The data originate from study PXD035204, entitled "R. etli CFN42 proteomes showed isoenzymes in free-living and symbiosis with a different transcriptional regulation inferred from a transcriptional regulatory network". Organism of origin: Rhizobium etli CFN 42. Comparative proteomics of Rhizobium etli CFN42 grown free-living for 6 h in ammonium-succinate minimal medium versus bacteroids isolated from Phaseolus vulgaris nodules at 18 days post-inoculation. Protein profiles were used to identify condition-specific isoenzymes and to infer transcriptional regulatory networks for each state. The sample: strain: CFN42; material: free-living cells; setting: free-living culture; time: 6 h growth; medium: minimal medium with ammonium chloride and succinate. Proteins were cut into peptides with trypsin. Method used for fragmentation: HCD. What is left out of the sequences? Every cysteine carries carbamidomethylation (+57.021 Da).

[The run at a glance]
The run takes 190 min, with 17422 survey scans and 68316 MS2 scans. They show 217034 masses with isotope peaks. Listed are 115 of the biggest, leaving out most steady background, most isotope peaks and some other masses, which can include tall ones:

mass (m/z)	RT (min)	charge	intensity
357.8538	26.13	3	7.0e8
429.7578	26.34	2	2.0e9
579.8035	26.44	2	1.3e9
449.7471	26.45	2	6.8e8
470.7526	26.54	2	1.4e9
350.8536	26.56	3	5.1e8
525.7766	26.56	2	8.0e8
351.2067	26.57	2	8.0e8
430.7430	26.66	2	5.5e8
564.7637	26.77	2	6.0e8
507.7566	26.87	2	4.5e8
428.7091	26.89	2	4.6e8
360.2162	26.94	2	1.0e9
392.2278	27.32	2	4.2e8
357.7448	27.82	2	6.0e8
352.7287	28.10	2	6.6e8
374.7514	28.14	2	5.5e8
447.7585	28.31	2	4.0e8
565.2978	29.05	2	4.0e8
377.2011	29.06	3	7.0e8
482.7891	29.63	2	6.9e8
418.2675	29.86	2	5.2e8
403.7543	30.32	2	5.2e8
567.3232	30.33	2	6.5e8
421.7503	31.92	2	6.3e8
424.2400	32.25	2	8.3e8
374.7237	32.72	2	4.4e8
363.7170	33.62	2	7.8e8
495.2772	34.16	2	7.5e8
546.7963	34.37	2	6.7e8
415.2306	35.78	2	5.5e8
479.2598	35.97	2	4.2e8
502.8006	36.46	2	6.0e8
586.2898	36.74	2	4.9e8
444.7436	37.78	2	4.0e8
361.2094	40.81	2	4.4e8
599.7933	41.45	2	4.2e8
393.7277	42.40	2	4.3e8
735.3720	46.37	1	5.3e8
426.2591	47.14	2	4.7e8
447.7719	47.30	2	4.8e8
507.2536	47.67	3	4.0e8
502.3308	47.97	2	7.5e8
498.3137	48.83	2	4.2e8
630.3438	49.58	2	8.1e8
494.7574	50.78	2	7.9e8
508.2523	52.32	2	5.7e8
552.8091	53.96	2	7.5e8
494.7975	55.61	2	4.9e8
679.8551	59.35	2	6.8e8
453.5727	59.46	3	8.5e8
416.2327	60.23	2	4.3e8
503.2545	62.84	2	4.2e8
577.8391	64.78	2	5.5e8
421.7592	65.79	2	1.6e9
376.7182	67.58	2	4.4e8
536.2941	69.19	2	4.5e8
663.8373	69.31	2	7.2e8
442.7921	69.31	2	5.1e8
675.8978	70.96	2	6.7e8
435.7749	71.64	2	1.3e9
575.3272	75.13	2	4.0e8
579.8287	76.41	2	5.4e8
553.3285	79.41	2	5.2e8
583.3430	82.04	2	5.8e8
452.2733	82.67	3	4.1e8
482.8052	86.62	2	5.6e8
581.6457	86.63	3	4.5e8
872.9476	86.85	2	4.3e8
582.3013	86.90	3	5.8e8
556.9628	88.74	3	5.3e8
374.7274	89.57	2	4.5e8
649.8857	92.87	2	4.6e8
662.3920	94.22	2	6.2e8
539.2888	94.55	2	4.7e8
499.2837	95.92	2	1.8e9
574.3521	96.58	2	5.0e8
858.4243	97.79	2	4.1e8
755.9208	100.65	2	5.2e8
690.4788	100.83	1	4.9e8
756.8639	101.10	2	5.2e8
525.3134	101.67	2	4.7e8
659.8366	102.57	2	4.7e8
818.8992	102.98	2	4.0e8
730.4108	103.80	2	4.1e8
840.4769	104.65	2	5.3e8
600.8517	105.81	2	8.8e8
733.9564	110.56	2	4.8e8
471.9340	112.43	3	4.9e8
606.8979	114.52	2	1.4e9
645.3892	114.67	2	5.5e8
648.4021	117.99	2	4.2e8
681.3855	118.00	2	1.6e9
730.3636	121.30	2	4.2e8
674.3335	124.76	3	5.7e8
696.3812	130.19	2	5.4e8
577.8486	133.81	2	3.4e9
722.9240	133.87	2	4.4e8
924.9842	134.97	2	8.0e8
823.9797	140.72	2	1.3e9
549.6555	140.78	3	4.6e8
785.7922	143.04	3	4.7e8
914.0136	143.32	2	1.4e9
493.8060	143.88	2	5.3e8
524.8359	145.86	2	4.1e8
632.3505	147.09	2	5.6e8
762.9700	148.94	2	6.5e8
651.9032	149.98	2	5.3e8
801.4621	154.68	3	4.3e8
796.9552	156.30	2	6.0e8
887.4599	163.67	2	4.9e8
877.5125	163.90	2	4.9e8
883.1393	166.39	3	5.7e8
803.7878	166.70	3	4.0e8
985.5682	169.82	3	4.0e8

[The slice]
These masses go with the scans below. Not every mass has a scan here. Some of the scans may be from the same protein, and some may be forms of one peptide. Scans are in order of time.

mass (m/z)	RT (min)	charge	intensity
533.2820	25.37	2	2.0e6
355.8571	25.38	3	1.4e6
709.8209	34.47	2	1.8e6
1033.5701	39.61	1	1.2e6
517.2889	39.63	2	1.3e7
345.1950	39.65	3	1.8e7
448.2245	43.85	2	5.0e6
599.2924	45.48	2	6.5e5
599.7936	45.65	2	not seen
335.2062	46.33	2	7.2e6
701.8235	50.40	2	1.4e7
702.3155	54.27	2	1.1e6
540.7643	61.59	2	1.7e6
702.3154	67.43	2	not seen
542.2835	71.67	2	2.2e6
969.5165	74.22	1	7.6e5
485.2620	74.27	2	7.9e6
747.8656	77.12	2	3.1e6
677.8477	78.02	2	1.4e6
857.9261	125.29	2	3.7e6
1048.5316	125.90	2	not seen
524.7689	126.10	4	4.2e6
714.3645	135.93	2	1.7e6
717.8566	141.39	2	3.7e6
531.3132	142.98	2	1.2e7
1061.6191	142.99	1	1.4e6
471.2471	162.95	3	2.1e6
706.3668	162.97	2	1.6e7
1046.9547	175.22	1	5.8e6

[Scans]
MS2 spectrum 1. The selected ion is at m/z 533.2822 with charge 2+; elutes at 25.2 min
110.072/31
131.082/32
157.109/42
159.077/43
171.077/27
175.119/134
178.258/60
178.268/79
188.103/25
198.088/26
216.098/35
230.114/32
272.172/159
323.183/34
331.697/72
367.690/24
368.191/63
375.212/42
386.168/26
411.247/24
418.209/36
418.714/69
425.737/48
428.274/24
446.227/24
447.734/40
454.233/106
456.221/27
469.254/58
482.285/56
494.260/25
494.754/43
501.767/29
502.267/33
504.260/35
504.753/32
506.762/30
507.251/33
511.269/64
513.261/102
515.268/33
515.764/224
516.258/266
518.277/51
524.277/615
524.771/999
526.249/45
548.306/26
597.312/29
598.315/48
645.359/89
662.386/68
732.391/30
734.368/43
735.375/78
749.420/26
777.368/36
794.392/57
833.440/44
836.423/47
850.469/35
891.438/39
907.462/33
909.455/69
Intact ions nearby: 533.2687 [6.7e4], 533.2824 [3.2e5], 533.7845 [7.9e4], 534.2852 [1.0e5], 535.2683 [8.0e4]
Best candidate: QSTSPHRPR (99%)
From: Probable transcriptional regulator protein, LacI family (RHE_CH03622, Q2K459)
Labelled peaks: H immonium (110.072); y1-H2O+ (157.109); y1+ (175.119); a2+ (188.103); b2-H2O+ (198.088); b2+ (216.098); y2+ (272.172); y5-NH3++ (323.183); y5++ (331.697); y6++ (375.212); b4-H2O+ (386.168); y3-NH3+ (411.247); y7++ (425.737); y3+ (428.274); b8++ (446.227); y8++ (469.254); parent-H2O++ (524.277); parent-NH3++ (524.771); y4-NH3+ (548.306); y5-NH3+ (645.359); y5+ (662.386); y6-NH3+ (732.391); y6+ (749.420); b7-NH3+ (777.368); b7+ (794.392); y7-NH3+ (833.440); y7+ (850.469); b8+ (891.438)

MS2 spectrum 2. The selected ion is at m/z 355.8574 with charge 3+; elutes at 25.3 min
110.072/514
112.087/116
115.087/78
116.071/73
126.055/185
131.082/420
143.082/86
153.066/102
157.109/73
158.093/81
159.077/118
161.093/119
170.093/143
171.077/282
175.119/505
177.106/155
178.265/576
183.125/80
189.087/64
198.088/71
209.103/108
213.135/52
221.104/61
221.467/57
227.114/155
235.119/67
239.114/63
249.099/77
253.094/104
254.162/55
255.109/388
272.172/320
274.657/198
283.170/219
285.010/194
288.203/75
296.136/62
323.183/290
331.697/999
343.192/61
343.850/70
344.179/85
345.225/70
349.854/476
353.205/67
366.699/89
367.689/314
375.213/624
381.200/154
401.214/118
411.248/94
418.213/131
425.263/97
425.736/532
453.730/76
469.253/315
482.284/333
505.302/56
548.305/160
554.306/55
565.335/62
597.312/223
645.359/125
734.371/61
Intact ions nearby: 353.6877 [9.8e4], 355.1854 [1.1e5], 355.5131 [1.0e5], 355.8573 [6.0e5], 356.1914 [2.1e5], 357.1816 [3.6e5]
Same neutral mass as scan 1, in a different charge state and at about the same time. Shared peaks include scan 1's y1+, y2+, y5++, y6++, y7++ and y8++.
Best candidate: QSTSPHRPR (99%)
From: Probable transcriptional regulator protein, LacI family (RHE_CH03622, Q2K459)
Labelled peaks: H immonium (110.072); R-NH3 immonium (112.087); y1-H2O+ (157.109); y1-NH3+ (158.093); internal ST-CO (161.093); internal ST-H2O (171.077); y1+ (175.119); internal ST (189.087); b2-H2O+ (198.088); internal PH (235.119); y2-H2O+ (254.162); y2+ (272.172); y4-NH3++ (274.657); y4++ (283.170); y5-NH3++ (323.183); y5++ (331.697); parent-H2O+++ (349.854); y6-NH3++ (366.699); y6++ (375.213); y3-NH3+ (411.248); y7++ (425.736); y8++ (469.253); y4-NH3+ (548.305); y4+ (565.335); y5-NH3+ (645.359)

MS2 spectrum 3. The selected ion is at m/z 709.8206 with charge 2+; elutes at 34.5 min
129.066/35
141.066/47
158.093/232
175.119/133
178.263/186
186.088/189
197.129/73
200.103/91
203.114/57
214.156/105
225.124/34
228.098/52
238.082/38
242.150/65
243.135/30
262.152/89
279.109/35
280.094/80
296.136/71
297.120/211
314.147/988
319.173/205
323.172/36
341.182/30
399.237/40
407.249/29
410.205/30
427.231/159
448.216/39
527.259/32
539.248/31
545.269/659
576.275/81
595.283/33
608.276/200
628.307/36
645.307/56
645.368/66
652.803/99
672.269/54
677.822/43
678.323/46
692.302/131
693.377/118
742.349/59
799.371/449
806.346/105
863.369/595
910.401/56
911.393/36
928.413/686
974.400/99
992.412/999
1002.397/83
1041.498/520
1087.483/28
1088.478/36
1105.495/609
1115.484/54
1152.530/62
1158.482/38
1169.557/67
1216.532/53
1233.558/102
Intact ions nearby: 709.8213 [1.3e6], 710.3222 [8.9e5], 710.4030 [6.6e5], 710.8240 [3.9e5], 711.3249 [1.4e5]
Best candidate: NAQIEGNM[+15.9949]PEGSR (99%)
From: Orotate phosphoribosyltransferase (pyrE, Q2KCZ1)
Labelled peaks: a2+ (158.093); y1+ (175.119); b2+ (186.088); internal AQ (200.103); internal QI-CO (214.156); internal IE-H2O (225.124); internal QI (242.150); internal IE (243.135); y2+ (262.152); b3-H2O+ (296.136); b3-NH3+ (297.120); b3+ (314.147); y3+ (319.173); a4+ (399.237); b4-NH3+ (410.205); b4+ (427.231); y4+ (448.216); y5-H2O+ (527.259); b5-NH3+ (539.248); y5+ (545.269); b6-H2O+ (595.283); y11-H2O++ (608.276); y6-CH4SO+ (628.307); y12++ (652.803); parent-CH4SO++ (677.822); parent-CH4SO++ 13C (678.323); y6+ (692.302); y7-CH4SO+ (742.349); y8-CH4SO+ (799.371); y7+ (806.346); y8+ (863.369); y9-CH4SO+ (928.413); y9-H2O+ (974.400); y9+ (992.412); y10-CH4SO+ (1041.498); y10-H2O+ (1087.483); y10-NH3+ (1088.478); y10+ (1105.495); y11-CH4SO+ (1169.557); y11-NH3+ (1216.532); y11+ (1233.558)

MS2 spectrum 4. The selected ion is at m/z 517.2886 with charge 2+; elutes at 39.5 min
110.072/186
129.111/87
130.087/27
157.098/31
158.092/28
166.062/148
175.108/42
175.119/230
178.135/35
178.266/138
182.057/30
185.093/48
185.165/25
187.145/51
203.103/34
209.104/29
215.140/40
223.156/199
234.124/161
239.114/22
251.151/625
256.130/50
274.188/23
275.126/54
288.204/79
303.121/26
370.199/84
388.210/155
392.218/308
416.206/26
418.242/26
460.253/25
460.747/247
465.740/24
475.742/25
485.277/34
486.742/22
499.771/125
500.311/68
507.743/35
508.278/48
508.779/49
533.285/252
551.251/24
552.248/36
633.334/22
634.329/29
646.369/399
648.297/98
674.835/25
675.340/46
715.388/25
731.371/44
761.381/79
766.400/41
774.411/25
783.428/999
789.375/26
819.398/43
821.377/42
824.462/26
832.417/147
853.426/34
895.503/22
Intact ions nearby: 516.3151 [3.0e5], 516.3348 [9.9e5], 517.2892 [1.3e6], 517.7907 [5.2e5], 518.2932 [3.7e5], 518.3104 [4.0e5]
Best candidate: LHHIATWR (99%)
From: Orotate phosphoribosyltransferase (pyrE, Q2KCZ1)
Labelled peaks: H immonium (110.072); y1-NH3+ (158.092); y1+ (175.119); a2+ (223.156); b2+ (251.151); internal HH (275.126); b3-H2O+ (370.199); b3+ (388.210); y6++ (392.218); y7++ (460.747); parent-NH3++ (508.779); y4+ (533.285); y5+ (646.369); y6-NH3+ (766.400); y6+ (783.428)

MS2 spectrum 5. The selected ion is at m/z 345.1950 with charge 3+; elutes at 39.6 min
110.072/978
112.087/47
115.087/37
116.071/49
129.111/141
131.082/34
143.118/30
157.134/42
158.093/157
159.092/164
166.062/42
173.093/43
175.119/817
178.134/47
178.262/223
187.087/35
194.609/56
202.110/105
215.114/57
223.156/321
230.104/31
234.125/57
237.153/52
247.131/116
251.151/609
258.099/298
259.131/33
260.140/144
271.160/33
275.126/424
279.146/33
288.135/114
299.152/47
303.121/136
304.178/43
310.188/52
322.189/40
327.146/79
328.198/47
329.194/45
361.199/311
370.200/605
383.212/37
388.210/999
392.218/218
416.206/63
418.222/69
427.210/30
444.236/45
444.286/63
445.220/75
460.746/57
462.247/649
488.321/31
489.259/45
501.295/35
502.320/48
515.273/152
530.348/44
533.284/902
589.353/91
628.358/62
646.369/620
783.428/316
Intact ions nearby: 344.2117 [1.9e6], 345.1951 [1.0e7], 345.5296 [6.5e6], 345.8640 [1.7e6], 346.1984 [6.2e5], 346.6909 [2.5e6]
The same neutral mass as scan 4, at another charge and at about the same time. Shared peaks include scan 4's b2+, b3+, y1+, y4+, y5+, y6+, y6++ and y7++.
Best candidate: LHHIATWR (99%)
From: Orotate phosphoribosyltransferase (pyrE, Q2KCZ1)
Labelled peaks: H immonium (110.072); R-NH3 immonium (112.087); y1-NH3+ (158.093); W immonium (159.092); internal AT (173.093); y1+ (175.119); b3++ (194.609); a2+ (223.156); internal HH-CO (247.131); b2+ (251.151); internal TW-CO (260.140); internal HH (275.126); internal TW (288.135); internal HIA (322.189); y2+ (361.199); b3-H2O+ (370.200); y6-H2O++ (383.212); b3+ (388.210); y6++ (392.218); y3-H2O+ (444.236); y3-NH3+ (445.220); y7++ (460.746); y3+ (462.247); b4+ (501.295); y4-H2O+ (515.273); y4+ (533.284); y5-H2O+ (628.358); y5+ (646.369); y6+ (783.428)

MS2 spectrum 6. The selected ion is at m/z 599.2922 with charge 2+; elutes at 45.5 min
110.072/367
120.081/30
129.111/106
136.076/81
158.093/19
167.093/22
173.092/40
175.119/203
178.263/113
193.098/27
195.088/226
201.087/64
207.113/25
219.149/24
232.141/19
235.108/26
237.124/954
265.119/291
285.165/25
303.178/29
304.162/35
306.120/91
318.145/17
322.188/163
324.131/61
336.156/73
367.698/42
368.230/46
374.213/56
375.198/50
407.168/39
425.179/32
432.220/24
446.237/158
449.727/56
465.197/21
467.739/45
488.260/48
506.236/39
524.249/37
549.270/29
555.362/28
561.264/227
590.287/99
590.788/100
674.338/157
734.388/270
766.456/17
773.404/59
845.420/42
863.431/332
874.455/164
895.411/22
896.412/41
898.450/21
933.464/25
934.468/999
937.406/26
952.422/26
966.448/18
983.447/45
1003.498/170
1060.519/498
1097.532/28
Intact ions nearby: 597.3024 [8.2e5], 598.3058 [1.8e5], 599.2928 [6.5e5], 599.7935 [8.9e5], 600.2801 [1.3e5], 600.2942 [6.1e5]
Best candidate: HGETVWNAAGR (99%)
From: Phosphoglycerate mutase protein (RHE_PF00323, Q2JYX3)
Labelled peaks: H immonium (110.072); y1-NH3+ (158.093); a2+ (167.093); y1+ (175.119); b2+ (195.088); y2+ (232.141); y3+ (303.178); b3-H2O+ (306.120); b3+ (324.131); y4+ (374.213); b4-H2O+ (407.168); b4+ (425.179); y5+ (488.260); b5-H2O+ (506.236); b5+ (524.249); parent-H2O++ (590.287); parent-H2O++ 13C (590.788); y6+ (674.338); y7+ (773.404); y8+ (874.455); b8+ (895.411); b9+ (966.448); y9+ (1003.498); y10+ (1060.519)

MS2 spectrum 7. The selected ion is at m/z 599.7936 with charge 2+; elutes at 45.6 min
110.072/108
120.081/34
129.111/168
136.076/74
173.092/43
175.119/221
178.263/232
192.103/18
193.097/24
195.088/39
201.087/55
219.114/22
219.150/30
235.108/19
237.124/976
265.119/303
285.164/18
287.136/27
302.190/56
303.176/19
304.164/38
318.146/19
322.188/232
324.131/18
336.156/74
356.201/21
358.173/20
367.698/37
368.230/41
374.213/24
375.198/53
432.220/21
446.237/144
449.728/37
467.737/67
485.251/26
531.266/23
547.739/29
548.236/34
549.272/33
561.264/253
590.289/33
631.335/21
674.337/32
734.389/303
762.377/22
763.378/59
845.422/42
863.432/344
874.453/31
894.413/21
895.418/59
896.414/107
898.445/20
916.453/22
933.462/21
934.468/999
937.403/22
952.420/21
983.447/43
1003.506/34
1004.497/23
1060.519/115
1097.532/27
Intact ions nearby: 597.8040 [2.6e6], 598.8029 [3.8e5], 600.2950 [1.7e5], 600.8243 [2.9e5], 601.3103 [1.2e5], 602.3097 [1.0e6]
Best candidate: HGETVWNAAGR picked at isotope +1 (85%); other (15%)
From: Phosphoglycerate mutase protein (RHE_PF00323, Q2JYX3)
Labelled peaks: H immonium (110.072); y1+ (175.119); b2+ (195.088); y3+ (303.176); b3+ (324.131); y4+ (374.213); parent-H2O++ (590.289); y6+ (674.337); y8+ (874.453); y9+ (1003.506); y10+ (1060.519)

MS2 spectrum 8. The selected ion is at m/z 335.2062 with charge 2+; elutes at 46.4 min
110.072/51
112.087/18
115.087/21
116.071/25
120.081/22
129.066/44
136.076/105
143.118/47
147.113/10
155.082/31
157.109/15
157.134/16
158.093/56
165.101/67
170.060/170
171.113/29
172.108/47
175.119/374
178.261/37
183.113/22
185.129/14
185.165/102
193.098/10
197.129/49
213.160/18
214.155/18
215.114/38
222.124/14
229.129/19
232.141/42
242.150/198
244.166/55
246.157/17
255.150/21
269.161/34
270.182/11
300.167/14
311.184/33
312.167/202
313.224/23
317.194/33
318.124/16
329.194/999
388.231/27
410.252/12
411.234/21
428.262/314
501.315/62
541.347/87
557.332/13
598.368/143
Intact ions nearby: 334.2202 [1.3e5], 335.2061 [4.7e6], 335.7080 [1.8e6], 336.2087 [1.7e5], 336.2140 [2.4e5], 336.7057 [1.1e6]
Best candidate: AGLVPGR (60%); AGIVPGR (35%)
Mass alone cannot separate the I and L versions.
From: Probable transcriptional regulator protein, LacI family (RHE_CH03622, Q2K459)
Labelled peaks for the leading candidate: R-NH3 immonium (112.087); b2+ (129.066); internal GL-CO (143.118); internal PG (155.082); y1-H2O+ (157.109); y1-NH3+ (158.093); internal GL (171.113); y1+ (175.119); internal LV-CO (185.165); internal VP (197.129); internal LV (213.160); a3+ (214.155); y2-NH3+ (215.114); y2+ (232.141); b3+ (242.150); internal GLV (270.182); y3-H2O+ (311.184); y3-NH3+ (312.167); y3+ (329.194); y4-H2O+ (410.252); y4-NH3+ (411.234); y4+ (428.262); y5+ (541.347); y6+ (598.368)

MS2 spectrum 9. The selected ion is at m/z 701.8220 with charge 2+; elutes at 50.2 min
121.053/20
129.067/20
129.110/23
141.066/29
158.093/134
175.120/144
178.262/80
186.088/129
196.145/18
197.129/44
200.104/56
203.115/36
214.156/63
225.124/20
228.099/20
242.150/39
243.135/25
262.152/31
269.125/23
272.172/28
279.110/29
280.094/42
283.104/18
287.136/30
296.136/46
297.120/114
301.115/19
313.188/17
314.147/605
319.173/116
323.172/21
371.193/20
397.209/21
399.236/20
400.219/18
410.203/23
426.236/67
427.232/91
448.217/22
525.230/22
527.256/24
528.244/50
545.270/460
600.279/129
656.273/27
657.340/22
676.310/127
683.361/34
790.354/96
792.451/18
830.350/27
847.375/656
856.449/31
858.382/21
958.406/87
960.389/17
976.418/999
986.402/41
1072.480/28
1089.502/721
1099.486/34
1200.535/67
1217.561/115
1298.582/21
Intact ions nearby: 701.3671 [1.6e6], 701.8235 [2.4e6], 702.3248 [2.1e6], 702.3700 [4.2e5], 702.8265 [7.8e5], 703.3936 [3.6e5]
Relative to scan 3, the neutral mass is about 16.00 Da lighter. Recurring here: scan 3's b2+, b3+, b4+, y1+, y2+, y3+, y4+ and y5+. Shifted by that mass: scan 3's y6+ to 676.310, y7+ to 790.354, y8+ to 847.375, y9+ to 976.418, y10+ to 1089.502.
Best candidate: NAQIEGNMPEGSR (99%)
From: Orotate phosphoribosyltransferase (pyrE, Q2KCZ1)
Labelled peaks: a2+ (158.093); y1+ (175.120); b2+ (186.088); internal AQ (200.104); internal QI-CO (214.156); internal IE-H2O (225.124); internal QI (242.150); internal IE (243.135); y2+ (262.152); internal EGN-H2O (283.104); b3-H2O+ (296.136); b3-NH3+ (297.120); internal EGN (301.115); internal AQI (313.188); b3+ (314.147); y3+ (319.173); internal QIE (371.193); a4+ (399.236); b4-NH3+ (410.203); b4+ (427.232); y4+ (448.217); y5-H2O+ (527.256); y5-NH3+ (528.244); y5+ (545.270); y11-H2O++ (600.279); y6+ (676.310); y7+ (790.354); y8-NH3+ (830.350); y8+ (847.375); b8+ (858.382); y9-H2O+ (958.406); y9+ (976.418); y10-NH3+ (1072.480); y10+ (1089.502); y11-NH3+ (1200.535); y11+ (1217.561)

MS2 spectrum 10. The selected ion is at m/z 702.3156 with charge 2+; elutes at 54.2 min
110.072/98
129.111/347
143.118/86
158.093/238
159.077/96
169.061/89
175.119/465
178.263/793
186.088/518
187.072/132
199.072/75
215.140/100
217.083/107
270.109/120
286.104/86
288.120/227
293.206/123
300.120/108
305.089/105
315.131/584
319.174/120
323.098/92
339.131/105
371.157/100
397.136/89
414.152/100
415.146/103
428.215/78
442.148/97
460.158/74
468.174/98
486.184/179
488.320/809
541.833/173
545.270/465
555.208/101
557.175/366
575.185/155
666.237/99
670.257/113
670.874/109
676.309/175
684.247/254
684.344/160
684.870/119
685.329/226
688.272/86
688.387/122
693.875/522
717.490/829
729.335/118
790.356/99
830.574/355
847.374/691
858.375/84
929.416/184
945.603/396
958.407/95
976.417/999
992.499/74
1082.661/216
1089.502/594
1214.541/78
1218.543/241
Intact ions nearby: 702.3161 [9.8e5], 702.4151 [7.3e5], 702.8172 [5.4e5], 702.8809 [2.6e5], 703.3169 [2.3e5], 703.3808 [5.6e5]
Compared with scan 9, the neutral mass is about 0.99 Da heavier. The peaks in common include that scan's y1+, y3+, y5+, y6+, y7+, y8+, y9+ and y10+. Moved by the same mass: that scan's b3+ to 315.131, b4+ to 428.215, y11+ to 1218.543.
Best candidate: NAQ[+0.9840]IEGNMPEGSR (95%)
From: Orotate phosphoribosyltransferase (pyrE, Q2KCZ1)
Labelled peaks: a2+ (158.093); b2-NH3+ (169.061); y1+ (175.119); b2+ (186.088); b3+ (315.131); y3+ (319.174); internal PEGS (371.157); b4+ (428.215); y5+ (545.270); y6+ (676.309); y7+ (790.356); y8+ (847.374); y9-H2O+ (958.407); y9+ (976.417); y10+ (1089.502); y11+ (1218.543)

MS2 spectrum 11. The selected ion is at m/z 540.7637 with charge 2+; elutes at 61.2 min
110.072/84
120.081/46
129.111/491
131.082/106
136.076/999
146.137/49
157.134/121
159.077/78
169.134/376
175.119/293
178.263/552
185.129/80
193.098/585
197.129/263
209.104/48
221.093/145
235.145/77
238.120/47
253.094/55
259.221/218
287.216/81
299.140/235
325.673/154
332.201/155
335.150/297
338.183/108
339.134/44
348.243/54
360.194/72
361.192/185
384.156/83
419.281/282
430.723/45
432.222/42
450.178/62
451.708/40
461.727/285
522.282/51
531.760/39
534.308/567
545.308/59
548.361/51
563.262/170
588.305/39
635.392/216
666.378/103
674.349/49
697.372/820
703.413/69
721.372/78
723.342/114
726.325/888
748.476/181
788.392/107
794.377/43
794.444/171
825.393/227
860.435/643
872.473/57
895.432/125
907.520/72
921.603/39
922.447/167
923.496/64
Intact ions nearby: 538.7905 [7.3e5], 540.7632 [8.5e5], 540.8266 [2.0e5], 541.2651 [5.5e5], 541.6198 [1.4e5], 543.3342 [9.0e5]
Best candidate: ASPVYIDCR (99%)
From: Orotate phosphoribosyltransferase (pyrE, Q2KCZ1)
Labelled peaks: a2+ (131.082); Y immonium (136.076); b2+ (159.077); y1+ (175.119); b3-H2O+ (238.120); y2+ (335.150); internal PVY (360.194); y3+ (450.178); y7++ (461.727); parent-H2O++ (531.760); y4+ (563.262); internal PVYID (588.305); y5+ (726.325); y6+ (825.393); y7+ (922.447)

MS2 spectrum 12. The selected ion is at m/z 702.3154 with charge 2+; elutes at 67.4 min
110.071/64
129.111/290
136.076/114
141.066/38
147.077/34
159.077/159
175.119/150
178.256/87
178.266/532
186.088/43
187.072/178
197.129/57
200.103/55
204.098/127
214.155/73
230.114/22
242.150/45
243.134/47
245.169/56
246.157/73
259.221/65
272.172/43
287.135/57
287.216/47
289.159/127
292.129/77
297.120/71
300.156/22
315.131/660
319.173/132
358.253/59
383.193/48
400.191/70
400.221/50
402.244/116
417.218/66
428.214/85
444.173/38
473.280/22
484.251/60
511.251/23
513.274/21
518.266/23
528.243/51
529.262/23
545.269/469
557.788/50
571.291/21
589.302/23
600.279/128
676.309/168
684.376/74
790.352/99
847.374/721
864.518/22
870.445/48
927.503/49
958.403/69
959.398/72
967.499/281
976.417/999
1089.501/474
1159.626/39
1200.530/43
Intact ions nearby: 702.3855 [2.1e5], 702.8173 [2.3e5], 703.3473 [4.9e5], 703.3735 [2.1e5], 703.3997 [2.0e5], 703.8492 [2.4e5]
Same precursor as scan 10, but 13 min later. A modification may sit on another residue here, which would move the fragments between the two sites. Shared peaks include that scan's y1+, y3+, y5+, y6+, y7+, y8+, y9+ and y10+.
Best candidate: N[+0.9840]AQIEGNMPEGSR (95%)
From: Orotate phosphoribosyltransferase (pyrE, Q2KCZ1)
Labelled peaks: a2+ (159.077); y1+ (175.119); b2+ (187.072); internal AQ (200.103); internal QI-CO (214.155); internal QI (242.150); internal IE (243.134); a3+ (287.135); b3-H2O+ (297.120); internal IEG (300.156); b3+ (315.131); y3+ (319.173); a4+ (400.221); b4+ (428.214); y5-NH3+ (528.243); y5+ (545.269); y11-H2O++ (600.279); y6+ (676.309); y7+ (790.352); y8+ (847.374); y9-H2O+ (958.403); y9-NH3+ (959.398); y9+ (976.417); y10+ (1089.501); y11-NH3+ (1200.530)

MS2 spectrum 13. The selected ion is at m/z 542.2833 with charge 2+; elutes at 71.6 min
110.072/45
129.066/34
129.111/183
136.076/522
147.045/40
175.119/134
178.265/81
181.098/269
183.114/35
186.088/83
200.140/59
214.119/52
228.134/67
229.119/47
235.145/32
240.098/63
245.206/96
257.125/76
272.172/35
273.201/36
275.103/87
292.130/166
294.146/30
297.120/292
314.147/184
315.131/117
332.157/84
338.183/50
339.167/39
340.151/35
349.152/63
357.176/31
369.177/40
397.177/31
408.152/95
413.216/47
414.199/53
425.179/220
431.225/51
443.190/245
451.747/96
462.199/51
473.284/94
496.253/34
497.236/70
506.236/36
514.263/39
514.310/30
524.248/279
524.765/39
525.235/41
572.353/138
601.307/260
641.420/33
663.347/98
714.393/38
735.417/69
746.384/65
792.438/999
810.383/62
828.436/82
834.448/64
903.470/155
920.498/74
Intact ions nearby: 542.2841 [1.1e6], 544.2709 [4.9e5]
Best candidate: YQGYVNALR (99%)
From: Probable transcriptional regulator protein, LacI family (RHE_CH03622, Q2K459)
Labelled peaks: Y immonium (136.076); y1+ (175.119); b2-NH3+ (275.103); b2+ (292.130); b3+ (349.152); y4+ (473.284); y5+ (572.353); y6+ (735.417); y7+ (792.438); y8-NH3+ (903.470); y8+ (920.498)

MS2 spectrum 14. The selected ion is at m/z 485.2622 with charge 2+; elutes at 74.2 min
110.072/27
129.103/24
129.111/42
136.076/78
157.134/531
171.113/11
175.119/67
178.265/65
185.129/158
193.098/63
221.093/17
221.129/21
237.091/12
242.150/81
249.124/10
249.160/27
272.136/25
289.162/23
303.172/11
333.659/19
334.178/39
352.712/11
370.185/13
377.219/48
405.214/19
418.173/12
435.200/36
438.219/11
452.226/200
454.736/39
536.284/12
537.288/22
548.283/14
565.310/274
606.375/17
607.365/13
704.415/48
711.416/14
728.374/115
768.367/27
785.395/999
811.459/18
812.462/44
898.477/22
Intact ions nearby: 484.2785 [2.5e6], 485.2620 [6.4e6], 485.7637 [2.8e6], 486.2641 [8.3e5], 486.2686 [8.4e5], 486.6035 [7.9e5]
Best candidate: ALGYIYNR (99%)
From: Probable transcriptional regulator protein, LacI family (RHE_CH03622, Q2K459)
Labelled peaks: Y immonium (136.076); a2+ (157.134); internal LG (171.113); y1+ (175.119); b2+ (185.129); internal GY-CO (193.098); internal GY (221.093); b3+ (242.150); y2-NH3+ (272.136); y2+ (289.162); internal LGY (334.178); a4+ (377.219); b4+ (405.214); y3-NH3+ (435.200); y3+ (452.226); y4-NH3+ (548.283); y4+ (565.310); y5+ (728.374); y6-NH3+ (768.367); y6+ (785.395); y7+ (898.477)

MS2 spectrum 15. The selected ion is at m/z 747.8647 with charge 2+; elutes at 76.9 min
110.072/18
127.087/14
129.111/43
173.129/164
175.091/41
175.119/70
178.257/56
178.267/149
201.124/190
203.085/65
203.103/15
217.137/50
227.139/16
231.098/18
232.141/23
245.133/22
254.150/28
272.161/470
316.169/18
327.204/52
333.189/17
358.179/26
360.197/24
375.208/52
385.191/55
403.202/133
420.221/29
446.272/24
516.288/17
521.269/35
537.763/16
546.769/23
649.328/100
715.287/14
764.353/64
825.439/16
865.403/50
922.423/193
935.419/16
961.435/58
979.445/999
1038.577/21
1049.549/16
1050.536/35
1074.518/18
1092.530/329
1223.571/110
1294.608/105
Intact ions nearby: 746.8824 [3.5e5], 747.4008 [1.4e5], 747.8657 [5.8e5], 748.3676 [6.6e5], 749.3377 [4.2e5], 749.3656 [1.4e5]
Best candidate: SIAMIGGTDQTSTGR (99%)
From: Probable transcriptional regulator protein, LacI family (RHE_CH03622, Q2K459)
Labelled peaks: a2+ (173.129); internal AM-CO (175.091); y1+ (175.119); b2+ (201.124); internal AM (203.085); internal MI-CO (217.137); y2+ (232.141); internal MI (245.133); b3-H2O+ (254.150); b3+ (272.161); internal IAM (316.169); y3+ (333.189); a4+ (375.208); b4-H2O+ (385.191); b4+ (403.202); y4+ (420.221); b5+ (516.288); y5+ (521.269); y11-H2O++ (537.763); y11++ (546.769); y6+ (649.328); y7+ (764.353); y8+ (865.403); y9+ (922.423); y10-H2O+ (961.435); y10+ (979.445); y11-H2O+ (1074.518); y11+ (1092.530); y12+ (1223.571); y13+ (1294.608)

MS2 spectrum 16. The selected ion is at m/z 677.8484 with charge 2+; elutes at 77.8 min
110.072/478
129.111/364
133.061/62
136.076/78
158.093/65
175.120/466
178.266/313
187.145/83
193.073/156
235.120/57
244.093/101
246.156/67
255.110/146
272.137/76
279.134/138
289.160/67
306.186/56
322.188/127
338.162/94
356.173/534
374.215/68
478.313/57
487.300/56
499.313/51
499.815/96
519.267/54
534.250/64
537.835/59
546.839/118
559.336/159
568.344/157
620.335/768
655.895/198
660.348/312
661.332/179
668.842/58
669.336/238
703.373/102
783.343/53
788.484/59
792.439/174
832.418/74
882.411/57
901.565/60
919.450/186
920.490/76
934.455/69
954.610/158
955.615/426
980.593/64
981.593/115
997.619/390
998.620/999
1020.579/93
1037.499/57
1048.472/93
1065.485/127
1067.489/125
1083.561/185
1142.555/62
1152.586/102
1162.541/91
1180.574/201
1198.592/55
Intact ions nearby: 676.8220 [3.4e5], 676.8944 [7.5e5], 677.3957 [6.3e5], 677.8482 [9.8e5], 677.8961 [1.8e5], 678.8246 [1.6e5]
Compared with scan 13, the neutral mass is about 271.13 Da heavier. The peaks in common include that scan's y1+, y7+ and y8+.
Best candidate: DRYQGYVNALR (99%)
From: Probable transcriptional regulator protein, LacI family (RHE_CH03622, Q2K459)
Labelled peaks: Y immonium (136.076); y1-NH3+ (158.093); y1+ (175.120); b2-NH3+ (255.110); b2+ (272.137); b9++ (534.250); y10++ (620.335); parent-H2O++ (668.842); parent-NH3++ (669.336); b6+ (783.343); y7+ (792.439); b7+ (882.411); y8+ (920.490); b9+ (1067.489); y9+ (1083.561); a10+ (1152.586); b10+ (1180.574)

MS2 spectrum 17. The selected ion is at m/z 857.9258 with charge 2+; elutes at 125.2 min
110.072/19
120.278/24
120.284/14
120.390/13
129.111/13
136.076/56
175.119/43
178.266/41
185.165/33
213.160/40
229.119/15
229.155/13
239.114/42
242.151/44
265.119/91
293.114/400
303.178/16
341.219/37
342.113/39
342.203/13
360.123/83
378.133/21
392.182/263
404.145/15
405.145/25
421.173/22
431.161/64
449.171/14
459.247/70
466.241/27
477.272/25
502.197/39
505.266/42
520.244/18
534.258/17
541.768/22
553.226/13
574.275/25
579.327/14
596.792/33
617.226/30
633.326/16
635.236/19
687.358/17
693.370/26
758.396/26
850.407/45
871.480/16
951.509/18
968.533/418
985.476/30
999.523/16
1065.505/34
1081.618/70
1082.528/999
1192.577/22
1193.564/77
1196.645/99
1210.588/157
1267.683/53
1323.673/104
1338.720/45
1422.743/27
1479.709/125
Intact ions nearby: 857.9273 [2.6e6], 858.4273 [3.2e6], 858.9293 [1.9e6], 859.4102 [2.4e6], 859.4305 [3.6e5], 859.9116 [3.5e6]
Best candidate: YEVLQPEYNLYQR (99%)
From: Probable oxidoreductase protein, aldo/keto reductase family (RHE_CH00271, Q2KDJ2)
Labelled peaks: Y immonium (136.076); y1+ (175.119); internal VL-CO (185.165); internal VL (213.160); internal EV (229.119); internal LQ (242.151); a2+ (265.119); b2+ (293.114); y2+ (303.178); internal VLQ (341.219); internal EVL (342.203); b3+ (392.182); y3+ (466.241); a4+ (477.272); b4+ (505.266); internal EYNL (520.244); y8++ (541.768); y4+ (579.327); y9-H2O++ (596.792); b5+ (633.326); y5+ (693.370); y7+ (985.476); y8-NH3+ (1065.505); y8+ (1082.528); y9-H2O+ (1192.577); y9-NH3+ (1193.564); y9+ (1210.588); y10+ (1323.673); y11+ (1422.743)

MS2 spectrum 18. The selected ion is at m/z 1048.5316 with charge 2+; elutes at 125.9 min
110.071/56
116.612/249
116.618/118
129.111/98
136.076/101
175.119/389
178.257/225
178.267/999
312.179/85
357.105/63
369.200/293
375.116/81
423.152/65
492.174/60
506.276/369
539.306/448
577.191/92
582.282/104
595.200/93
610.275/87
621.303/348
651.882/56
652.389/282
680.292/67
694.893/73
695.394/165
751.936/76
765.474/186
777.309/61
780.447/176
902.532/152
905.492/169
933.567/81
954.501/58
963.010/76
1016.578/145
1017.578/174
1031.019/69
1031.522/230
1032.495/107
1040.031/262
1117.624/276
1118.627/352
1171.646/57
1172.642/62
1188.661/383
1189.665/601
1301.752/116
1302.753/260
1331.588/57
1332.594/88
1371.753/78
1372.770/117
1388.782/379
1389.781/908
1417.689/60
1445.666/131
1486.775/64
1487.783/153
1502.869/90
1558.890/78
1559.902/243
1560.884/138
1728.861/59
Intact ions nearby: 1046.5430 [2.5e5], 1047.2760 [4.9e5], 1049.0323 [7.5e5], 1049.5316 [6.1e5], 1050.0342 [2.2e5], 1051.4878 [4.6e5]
Best candidate: GDDSYGISLATNHLIGLGHR (99%)
From: Probable transcriptional regulator protein, LacI family (RHE_CH03622, Q2K459)
Labelled peaks: H immonium (110.071); Y immonium (136.076); y1+ (175.119); y2+ (312.179); b4-H2O+ (357.105); y3+ (369.200); b4+ (375.116); internal DSYG (423.152); y5+ (539.306); b6-H2O+ (577.191); b6+ (595.200); y6+ (652.389); y13++ (694.893); y7+ (765.474); b8-H2O+ (777.309); y8+ (902.532); y9+ (1016.578); y9+ 13C (1017.578); y10+ (1117.624); y10+ 13C (1118.627); y11-NH3+ (1171.646); y11-NH3+ 13C (1172.642); y11+ (1188.661); y12+ (1301.752); b13+ (1331.588); b13+ 13C (1332.594); y13-NH3+ (1371.753); y13+ (1388.782); y15+ (1558.890)

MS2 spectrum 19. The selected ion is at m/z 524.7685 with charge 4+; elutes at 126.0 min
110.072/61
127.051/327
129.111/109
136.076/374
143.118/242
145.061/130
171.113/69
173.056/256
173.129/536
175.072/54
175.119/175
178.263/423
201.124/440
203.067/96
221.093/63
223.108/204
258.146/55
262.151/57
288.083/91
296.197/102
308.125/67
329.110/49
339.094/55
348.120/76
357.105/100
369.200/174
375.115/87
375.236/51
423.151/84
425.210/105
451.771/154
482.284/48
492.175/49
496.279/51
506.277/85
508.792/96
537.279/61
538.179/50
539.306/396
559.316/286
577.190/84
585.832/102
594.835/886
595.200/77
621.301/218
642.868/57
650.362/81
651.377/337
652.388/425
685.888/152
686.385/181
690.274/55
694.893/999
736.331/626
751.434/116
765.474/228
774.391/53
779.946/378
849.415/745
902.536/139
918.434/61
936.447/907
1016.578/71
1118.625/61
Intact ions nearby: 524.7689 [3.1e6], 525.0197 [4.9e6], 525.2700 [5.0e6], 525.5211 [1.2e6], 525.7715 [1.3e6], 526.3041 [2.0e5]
The same neutral mass as scan 18, at another charge and at about the same time. The peaks in common include that scan's y1+, y3+, y5+, y6+, y7+, y8+, y9+ and y13++.
Best candidate: GDDSYGISLATNHLIGLGHR (99%)
From: Probable transcriptional regulator protein, LacI family (RHE_CH03622, Q2K459)
Labelled peaks: H immonium (110.072); Y immonium (136.076); internal GI-CO (143.118); a2+ (145.061); internal GI (171.113); b2+ (173.056); internal DS-CO (175.072); y1+ (175.119); internal DS (203.067); internal YG (221.093); internal GIS (258.146); b3+ (288.083); internal SYG (308.125); b4-H2O+ (357.105); y3+ (369.200); b4+ (375.115); internal DSYG (423.151); y8++ (451.771); y4+ (482.284); y9++ (508.792); b5+ (538.179); y5+ (539.306); y10++ (559.316); b6-H2O+ (577.190); y11-H2O++ (585.832); y11++ (594.835); b6+ (595.200); y12-NH3++ (642.868); y12++ (651.377); y6+ (652.388); y13-H2O++ (685.888); y13-NH3++ (686.385); b7-H2O+ (690.274); y13++ (694.893); y14++ (751.434); y7+ (765.474); y15++ (779.946); y8+ (902.536); y9+ (1016.578)
Apparently also in the isolation window: ISIDDMLSR (2+, m/z 525.27): b2+ (201.124); y2+ (262.151); y3+ (375.236); y4+ (506.277); y5+ (621.301); y6+ (736.331); y7+ (849.415); y8+ (936.447)

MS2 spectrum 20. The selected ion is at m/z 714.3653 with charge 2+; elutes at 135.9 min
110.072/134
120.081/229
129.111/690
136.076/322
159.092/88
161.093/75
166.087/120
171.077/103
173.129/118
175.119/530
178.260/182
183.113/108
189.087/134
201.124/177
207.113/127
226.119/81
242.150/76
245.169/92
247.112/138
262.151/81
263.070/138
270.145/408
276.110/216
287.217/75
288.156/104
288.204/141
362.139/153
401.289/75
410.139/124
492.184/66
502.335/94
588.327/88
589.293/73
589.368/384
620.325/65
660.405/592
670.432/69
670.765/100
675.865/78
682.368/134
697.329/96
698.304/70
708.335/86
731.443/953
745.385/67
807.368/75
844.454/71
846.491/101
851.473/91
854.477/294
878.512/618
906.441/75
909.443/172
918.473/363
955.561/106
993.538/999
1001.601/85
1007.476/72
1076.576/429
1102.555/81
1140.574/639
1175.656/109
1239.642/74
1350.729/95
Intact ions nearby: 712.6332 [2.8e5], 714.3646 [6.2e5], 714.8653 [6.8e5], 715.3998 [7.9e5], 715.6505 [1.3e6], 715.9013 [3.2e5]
Best candidate: STVM[+15.9949]DFAASTLLR (99%)
From: Orotate phosphoribosyltransferase (pyrE, Q2KCZ1)
Labelled peaks: F immonium (120.081); a2+ (161.093); b2-H2O+ (171.077); internal TV-CO (173.129); y1+ (175.119); internal TV-H2O (183.113); b2+ (189.087); internal TV (201.124); internal VM[+15.9949] (247.112); internal M[+15.9949]D (263.070); b3-H2O+ (270.145); b3+ (288.156); y2+ (288.204); internal VM[+15.9949]D (362.139); y3+ (401.289); internal M[+15.9949]DF (410.139); y4+ (502.335); y11-CH4SO++ (588.327); y5+ (589.368); y11++ (620.325); y6+ (660.405); parent-CH4SO++ (682.368); y7+ (731.443); y8+ (878.512); y9+ (993.538); y10-CH4SO+ (1076.576); y10+ (1140.574); y11+ (1239.642)

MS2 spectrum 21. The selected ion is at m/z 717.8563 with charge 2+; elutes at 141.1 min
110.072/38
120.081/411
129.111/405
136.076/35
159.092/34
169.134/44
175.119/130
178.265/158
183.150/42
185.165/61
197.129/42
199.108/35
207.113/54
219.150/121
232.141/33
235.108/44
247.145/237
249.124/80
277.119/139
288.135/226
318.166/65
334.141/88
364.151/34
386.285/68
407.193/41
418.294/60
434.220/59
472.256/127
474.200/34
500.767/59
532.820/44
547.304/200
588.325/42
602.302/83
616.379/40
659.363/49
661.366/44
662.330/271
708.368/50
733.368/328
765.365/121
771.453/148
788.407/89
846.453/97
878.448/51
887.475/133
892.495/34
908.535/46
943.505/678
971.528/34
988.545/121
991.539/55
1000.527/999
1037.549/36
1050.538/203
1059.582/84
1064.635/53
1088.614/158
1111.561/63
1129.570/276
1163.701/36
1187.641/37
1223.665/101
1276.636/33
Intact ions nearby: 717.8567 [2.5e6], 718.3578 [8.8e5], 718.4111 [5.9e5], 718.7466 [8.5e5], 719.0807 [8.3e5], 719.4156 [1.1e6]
Best candidate: ASFEGPLADLCVR (99%)
From: Probable oxidoreductase protein, aldo/keto reductase family (RHE_CH00271, Q2KDJ2)
Labelled peaks: F immonium (120.081); y1+ (175.119); internal SF-CO (207.113); internal SF (235.108); internal FE-CO (249.124); internal FE (277.119); b3-H2O+ (288.135); internal FEG (334.141); internal SFE (364.151); y3+ (434.220); y8++ (472.256); b5-H2O+ (474.200); y9++ (500.767); y4+ (547.304); y5+ (662.330); y6+ (733.368); y7+ (846.453); y8+ (943.505); y9+ (1000.527); y10-H2O+ (1111.561); y10+ (1129.570); y11+ (1276.636)

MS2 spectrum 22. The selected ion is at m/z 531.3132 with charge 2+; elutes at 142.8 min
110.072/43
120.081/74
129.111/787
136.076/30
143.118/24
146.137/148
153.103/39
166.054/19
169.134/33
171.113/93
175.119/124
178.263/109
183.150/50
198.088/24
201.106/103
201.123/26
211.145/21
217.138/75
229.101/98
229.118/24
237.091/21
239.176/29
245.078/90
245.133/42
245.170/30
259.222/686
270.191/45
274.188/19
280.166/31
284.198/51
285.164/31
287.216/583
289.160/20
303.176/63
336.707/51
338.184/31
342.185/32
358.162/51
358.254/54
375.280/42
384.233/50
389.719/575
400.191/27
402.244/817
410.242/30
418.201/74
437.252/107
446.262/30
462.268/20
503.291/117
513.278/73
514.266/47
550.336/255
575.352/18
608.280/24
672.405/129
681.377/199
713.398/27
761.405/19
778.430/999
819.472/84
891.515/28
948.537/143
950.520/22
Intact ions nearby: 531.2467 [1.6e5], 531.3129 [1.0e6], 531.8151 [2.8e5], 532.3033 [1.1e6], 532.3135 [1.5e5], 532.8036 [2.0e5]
Best candidate: LGLPMIYVR (99%)
From: Orotate phosphoribosyltransferase (pyrE, Q2KCZ1)
Labelled peaks: Y immonium (136.076); a2+ (143.118); b2-H2O+ (153.103); b2+ (171.113); y1+ (175.119); y2+ (274.188); b3+ (284.198); internal LPM (342.185); y6++ (389.719); y3+ (437.252); y7++ (446.262); y4+ (550.336); y5+ (681.377); y6-NH3+ (761.405); y6+ (778.430); y7+ (891.515); y8+ (948.537)
Apparently also in the isolation window: IMFPILSSR (2+, m/z 532.30): b2+ (245.133); y4+ (462.268); y5+ (575.352); y6+ (672.405); y7+ (819.472); y8+ (950.520)

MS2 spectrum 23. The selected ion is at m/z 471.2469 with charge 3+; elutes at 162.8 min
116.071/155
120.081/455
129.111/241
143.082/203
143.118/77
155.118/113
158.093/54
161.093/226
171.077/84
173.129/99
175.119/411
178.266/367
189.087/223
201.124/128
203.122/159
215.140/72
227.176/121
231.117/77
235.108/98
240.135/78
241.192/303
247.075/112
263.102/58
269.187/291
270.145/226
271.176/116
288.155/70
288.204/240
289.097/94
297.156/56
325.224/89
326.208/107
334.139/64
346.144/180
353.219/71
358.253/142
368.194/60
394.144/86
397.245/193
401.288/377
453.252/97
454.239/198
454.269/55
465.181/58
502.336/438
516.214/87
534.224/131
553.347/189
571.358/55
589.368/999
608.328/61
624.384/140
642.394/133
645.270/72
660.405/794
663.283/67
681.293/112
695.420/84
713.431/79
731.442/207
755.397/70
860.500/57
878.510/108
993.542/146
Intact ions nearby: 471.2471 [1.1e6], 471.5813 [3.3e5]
Compared with scan 20, the neutral mass is about 16.00 Da lighter. Recurring here: that scan's y2+, y3+, y4+, y5+, y6+, y7+, y8+ and y9+.
Best candidate: STVMDFAASTLLR (99%)
From: Orotate phosphoribosyltransferase (pyrE, Q2KCZ1)
Labelled peaks: F immonium (120.081); internal AA (143.082); y1-NH3+ (158.093); a2+ (161.093); b2-H2O+ (171.077); internal TV-CO (173.129); y1+ (175.119); b2+ (189.087); internal TV (201.124); internal VM-CO (203.122); internal TL (215.140); internal LL (227.176); internal VM (231.117); internal DF-CO (235.108); internal MD (247.075); internal DF (263.102); b3-H2O+ (270.145); y2-NH3+ (271.176); b3+ (288.155); y2+ (288.204); internal DFA (334.139); internal VMD (346.144); internal MDF (394.144); y3+ (401.288); internal MDFA (465.181); y4+ (502.336); b5-H2O+ (516.214); b5+ (534.224); y5-H2O+ (571.358); y5+ (589.368); y6-H2O+ (642.394); y6+ (660.405); b6-H2O+ (663.283); b6+ (681.293); y7-H2O+ (713.431); y7+ (731.442); y8-H2O+ (860.500); y8+ (878.510); y9+ (993.542)

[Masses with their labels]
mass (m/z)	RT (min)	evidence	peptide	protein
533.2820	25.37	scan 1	QSTSPHRPR	Probable transcriptional regulator protein, LacI family (Q2K459)
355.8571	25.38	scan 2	QSTSPHRPR	Probable transcriptional regulator protein, LacI family (Q2K459)
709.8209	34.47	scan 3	NAQIEGNM[+15.9949]PEGSR	pyrE
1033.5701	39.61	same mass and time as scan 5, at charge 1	LHHIATWR	pyrE
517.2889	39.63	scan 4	LHHIATWR	pyrE
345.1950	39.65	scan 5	LHHIATWR	pyrE
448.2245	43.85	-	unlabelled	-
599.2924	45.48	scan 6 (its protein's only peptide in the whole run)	HGETVWNAAGR	Phosphoglycerate mutase protein (Q2JYX3) (rests on one peptide)
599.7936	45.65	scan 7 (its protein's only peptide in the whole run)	HGETVWNAAGR picked at isotope +1	Phosphoglycerate mutase protein (Q2JYX3) (rests on one peptide)
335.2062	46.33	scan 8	AGLVPGR (I or L uncertain)	Probable transcriptional regulator protein, LacI family (Q2K459)
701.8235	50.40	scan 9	NAQIEGNMPEGSR	pyrE
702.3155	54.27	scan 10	NAQ[+0.9840]IEGNMPEGSR	pyrE
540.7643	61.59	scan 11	ASPVYIDCR	pyrE
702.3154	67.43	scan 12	N[+0.9840]AQIEGNMPEGSR	pyrE
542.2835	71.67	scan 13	YQGYVNALR	Probable transcriptional regulator protein, LacI family (Q2K459)
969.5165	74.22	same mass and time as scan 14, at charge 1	ALGYIYNR	Probable transcriptional regulator protein, LacI family (Q2K459)
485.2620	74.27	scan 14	ALGYIYNR	Probable transcriptional regulator protein, LacI family (Q2K459)
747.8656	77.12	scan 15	SIAMIGGTDQTSTGR	Probable transcriptional regulator protein, LacI family (Q2K459)
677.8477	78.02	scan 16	DRYQGYVNALR	Probable transcriptional regulator protein, LacI family (Q2K459)
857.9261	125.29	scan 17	YEVLQPEYNLYQR	Probable oxidoreductase protein, aldo/keto reductase family (Q2KDJ2)
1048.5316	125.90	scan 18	GDDSYGISLATNHLIGLGHR	Probable transcriptional regulator protein, LacI family (Q2K459)
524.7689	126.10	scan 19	GDDSYGISLATNHLIGLGHR	Probable transcriptional regulator protein, LacI family (Q2K459)
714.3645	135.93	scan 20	STVM[+15.9949]DFAASTLLR	pyrE
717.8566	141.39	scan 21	ASFEGPLADLCVR	Probable oxidoreductase protein, aldo/keto reductase family (Q2KDJ2)
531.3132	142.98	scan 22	LGLPMIYVR	pyrE
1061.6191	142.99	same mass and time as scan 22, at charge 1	LGLPMIYVR	pyrE
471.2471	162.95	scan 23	STVMDFAASTLLR	pyrE
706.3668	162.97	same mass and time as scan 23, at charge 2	STVMDFAASTLLR	pyrE
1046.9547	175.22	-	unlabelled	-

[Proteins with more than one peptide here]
- Scans 1, 2, 8, 13, 14, 15, 16, 18 and 19: 7 peptides of Probable transcriptional regulator protein, LacI family (RHE_CH03622, Q2K459). These scans cover residues 52-59, 169-214, 270-276 and 338-346 of its 347 residues.
- Scans 3, 4, 5, 9, 10, 11, 12, 20, 22 and 23: 5 peptides of Orotate phosphoribosyltransferase (pyrE, Q2KCZ1). These scans cover residues 41-49, 59-71, 99-107, 116-128 and 180-187 of its 229 residues.
- Scans 17 and 21: 2 peptides of Probable oxidoreductase protein, aldo/keto reductase family (RHE_CH00271, Q2KDJ2). These scans cover residues 178-203 of its 320 residues.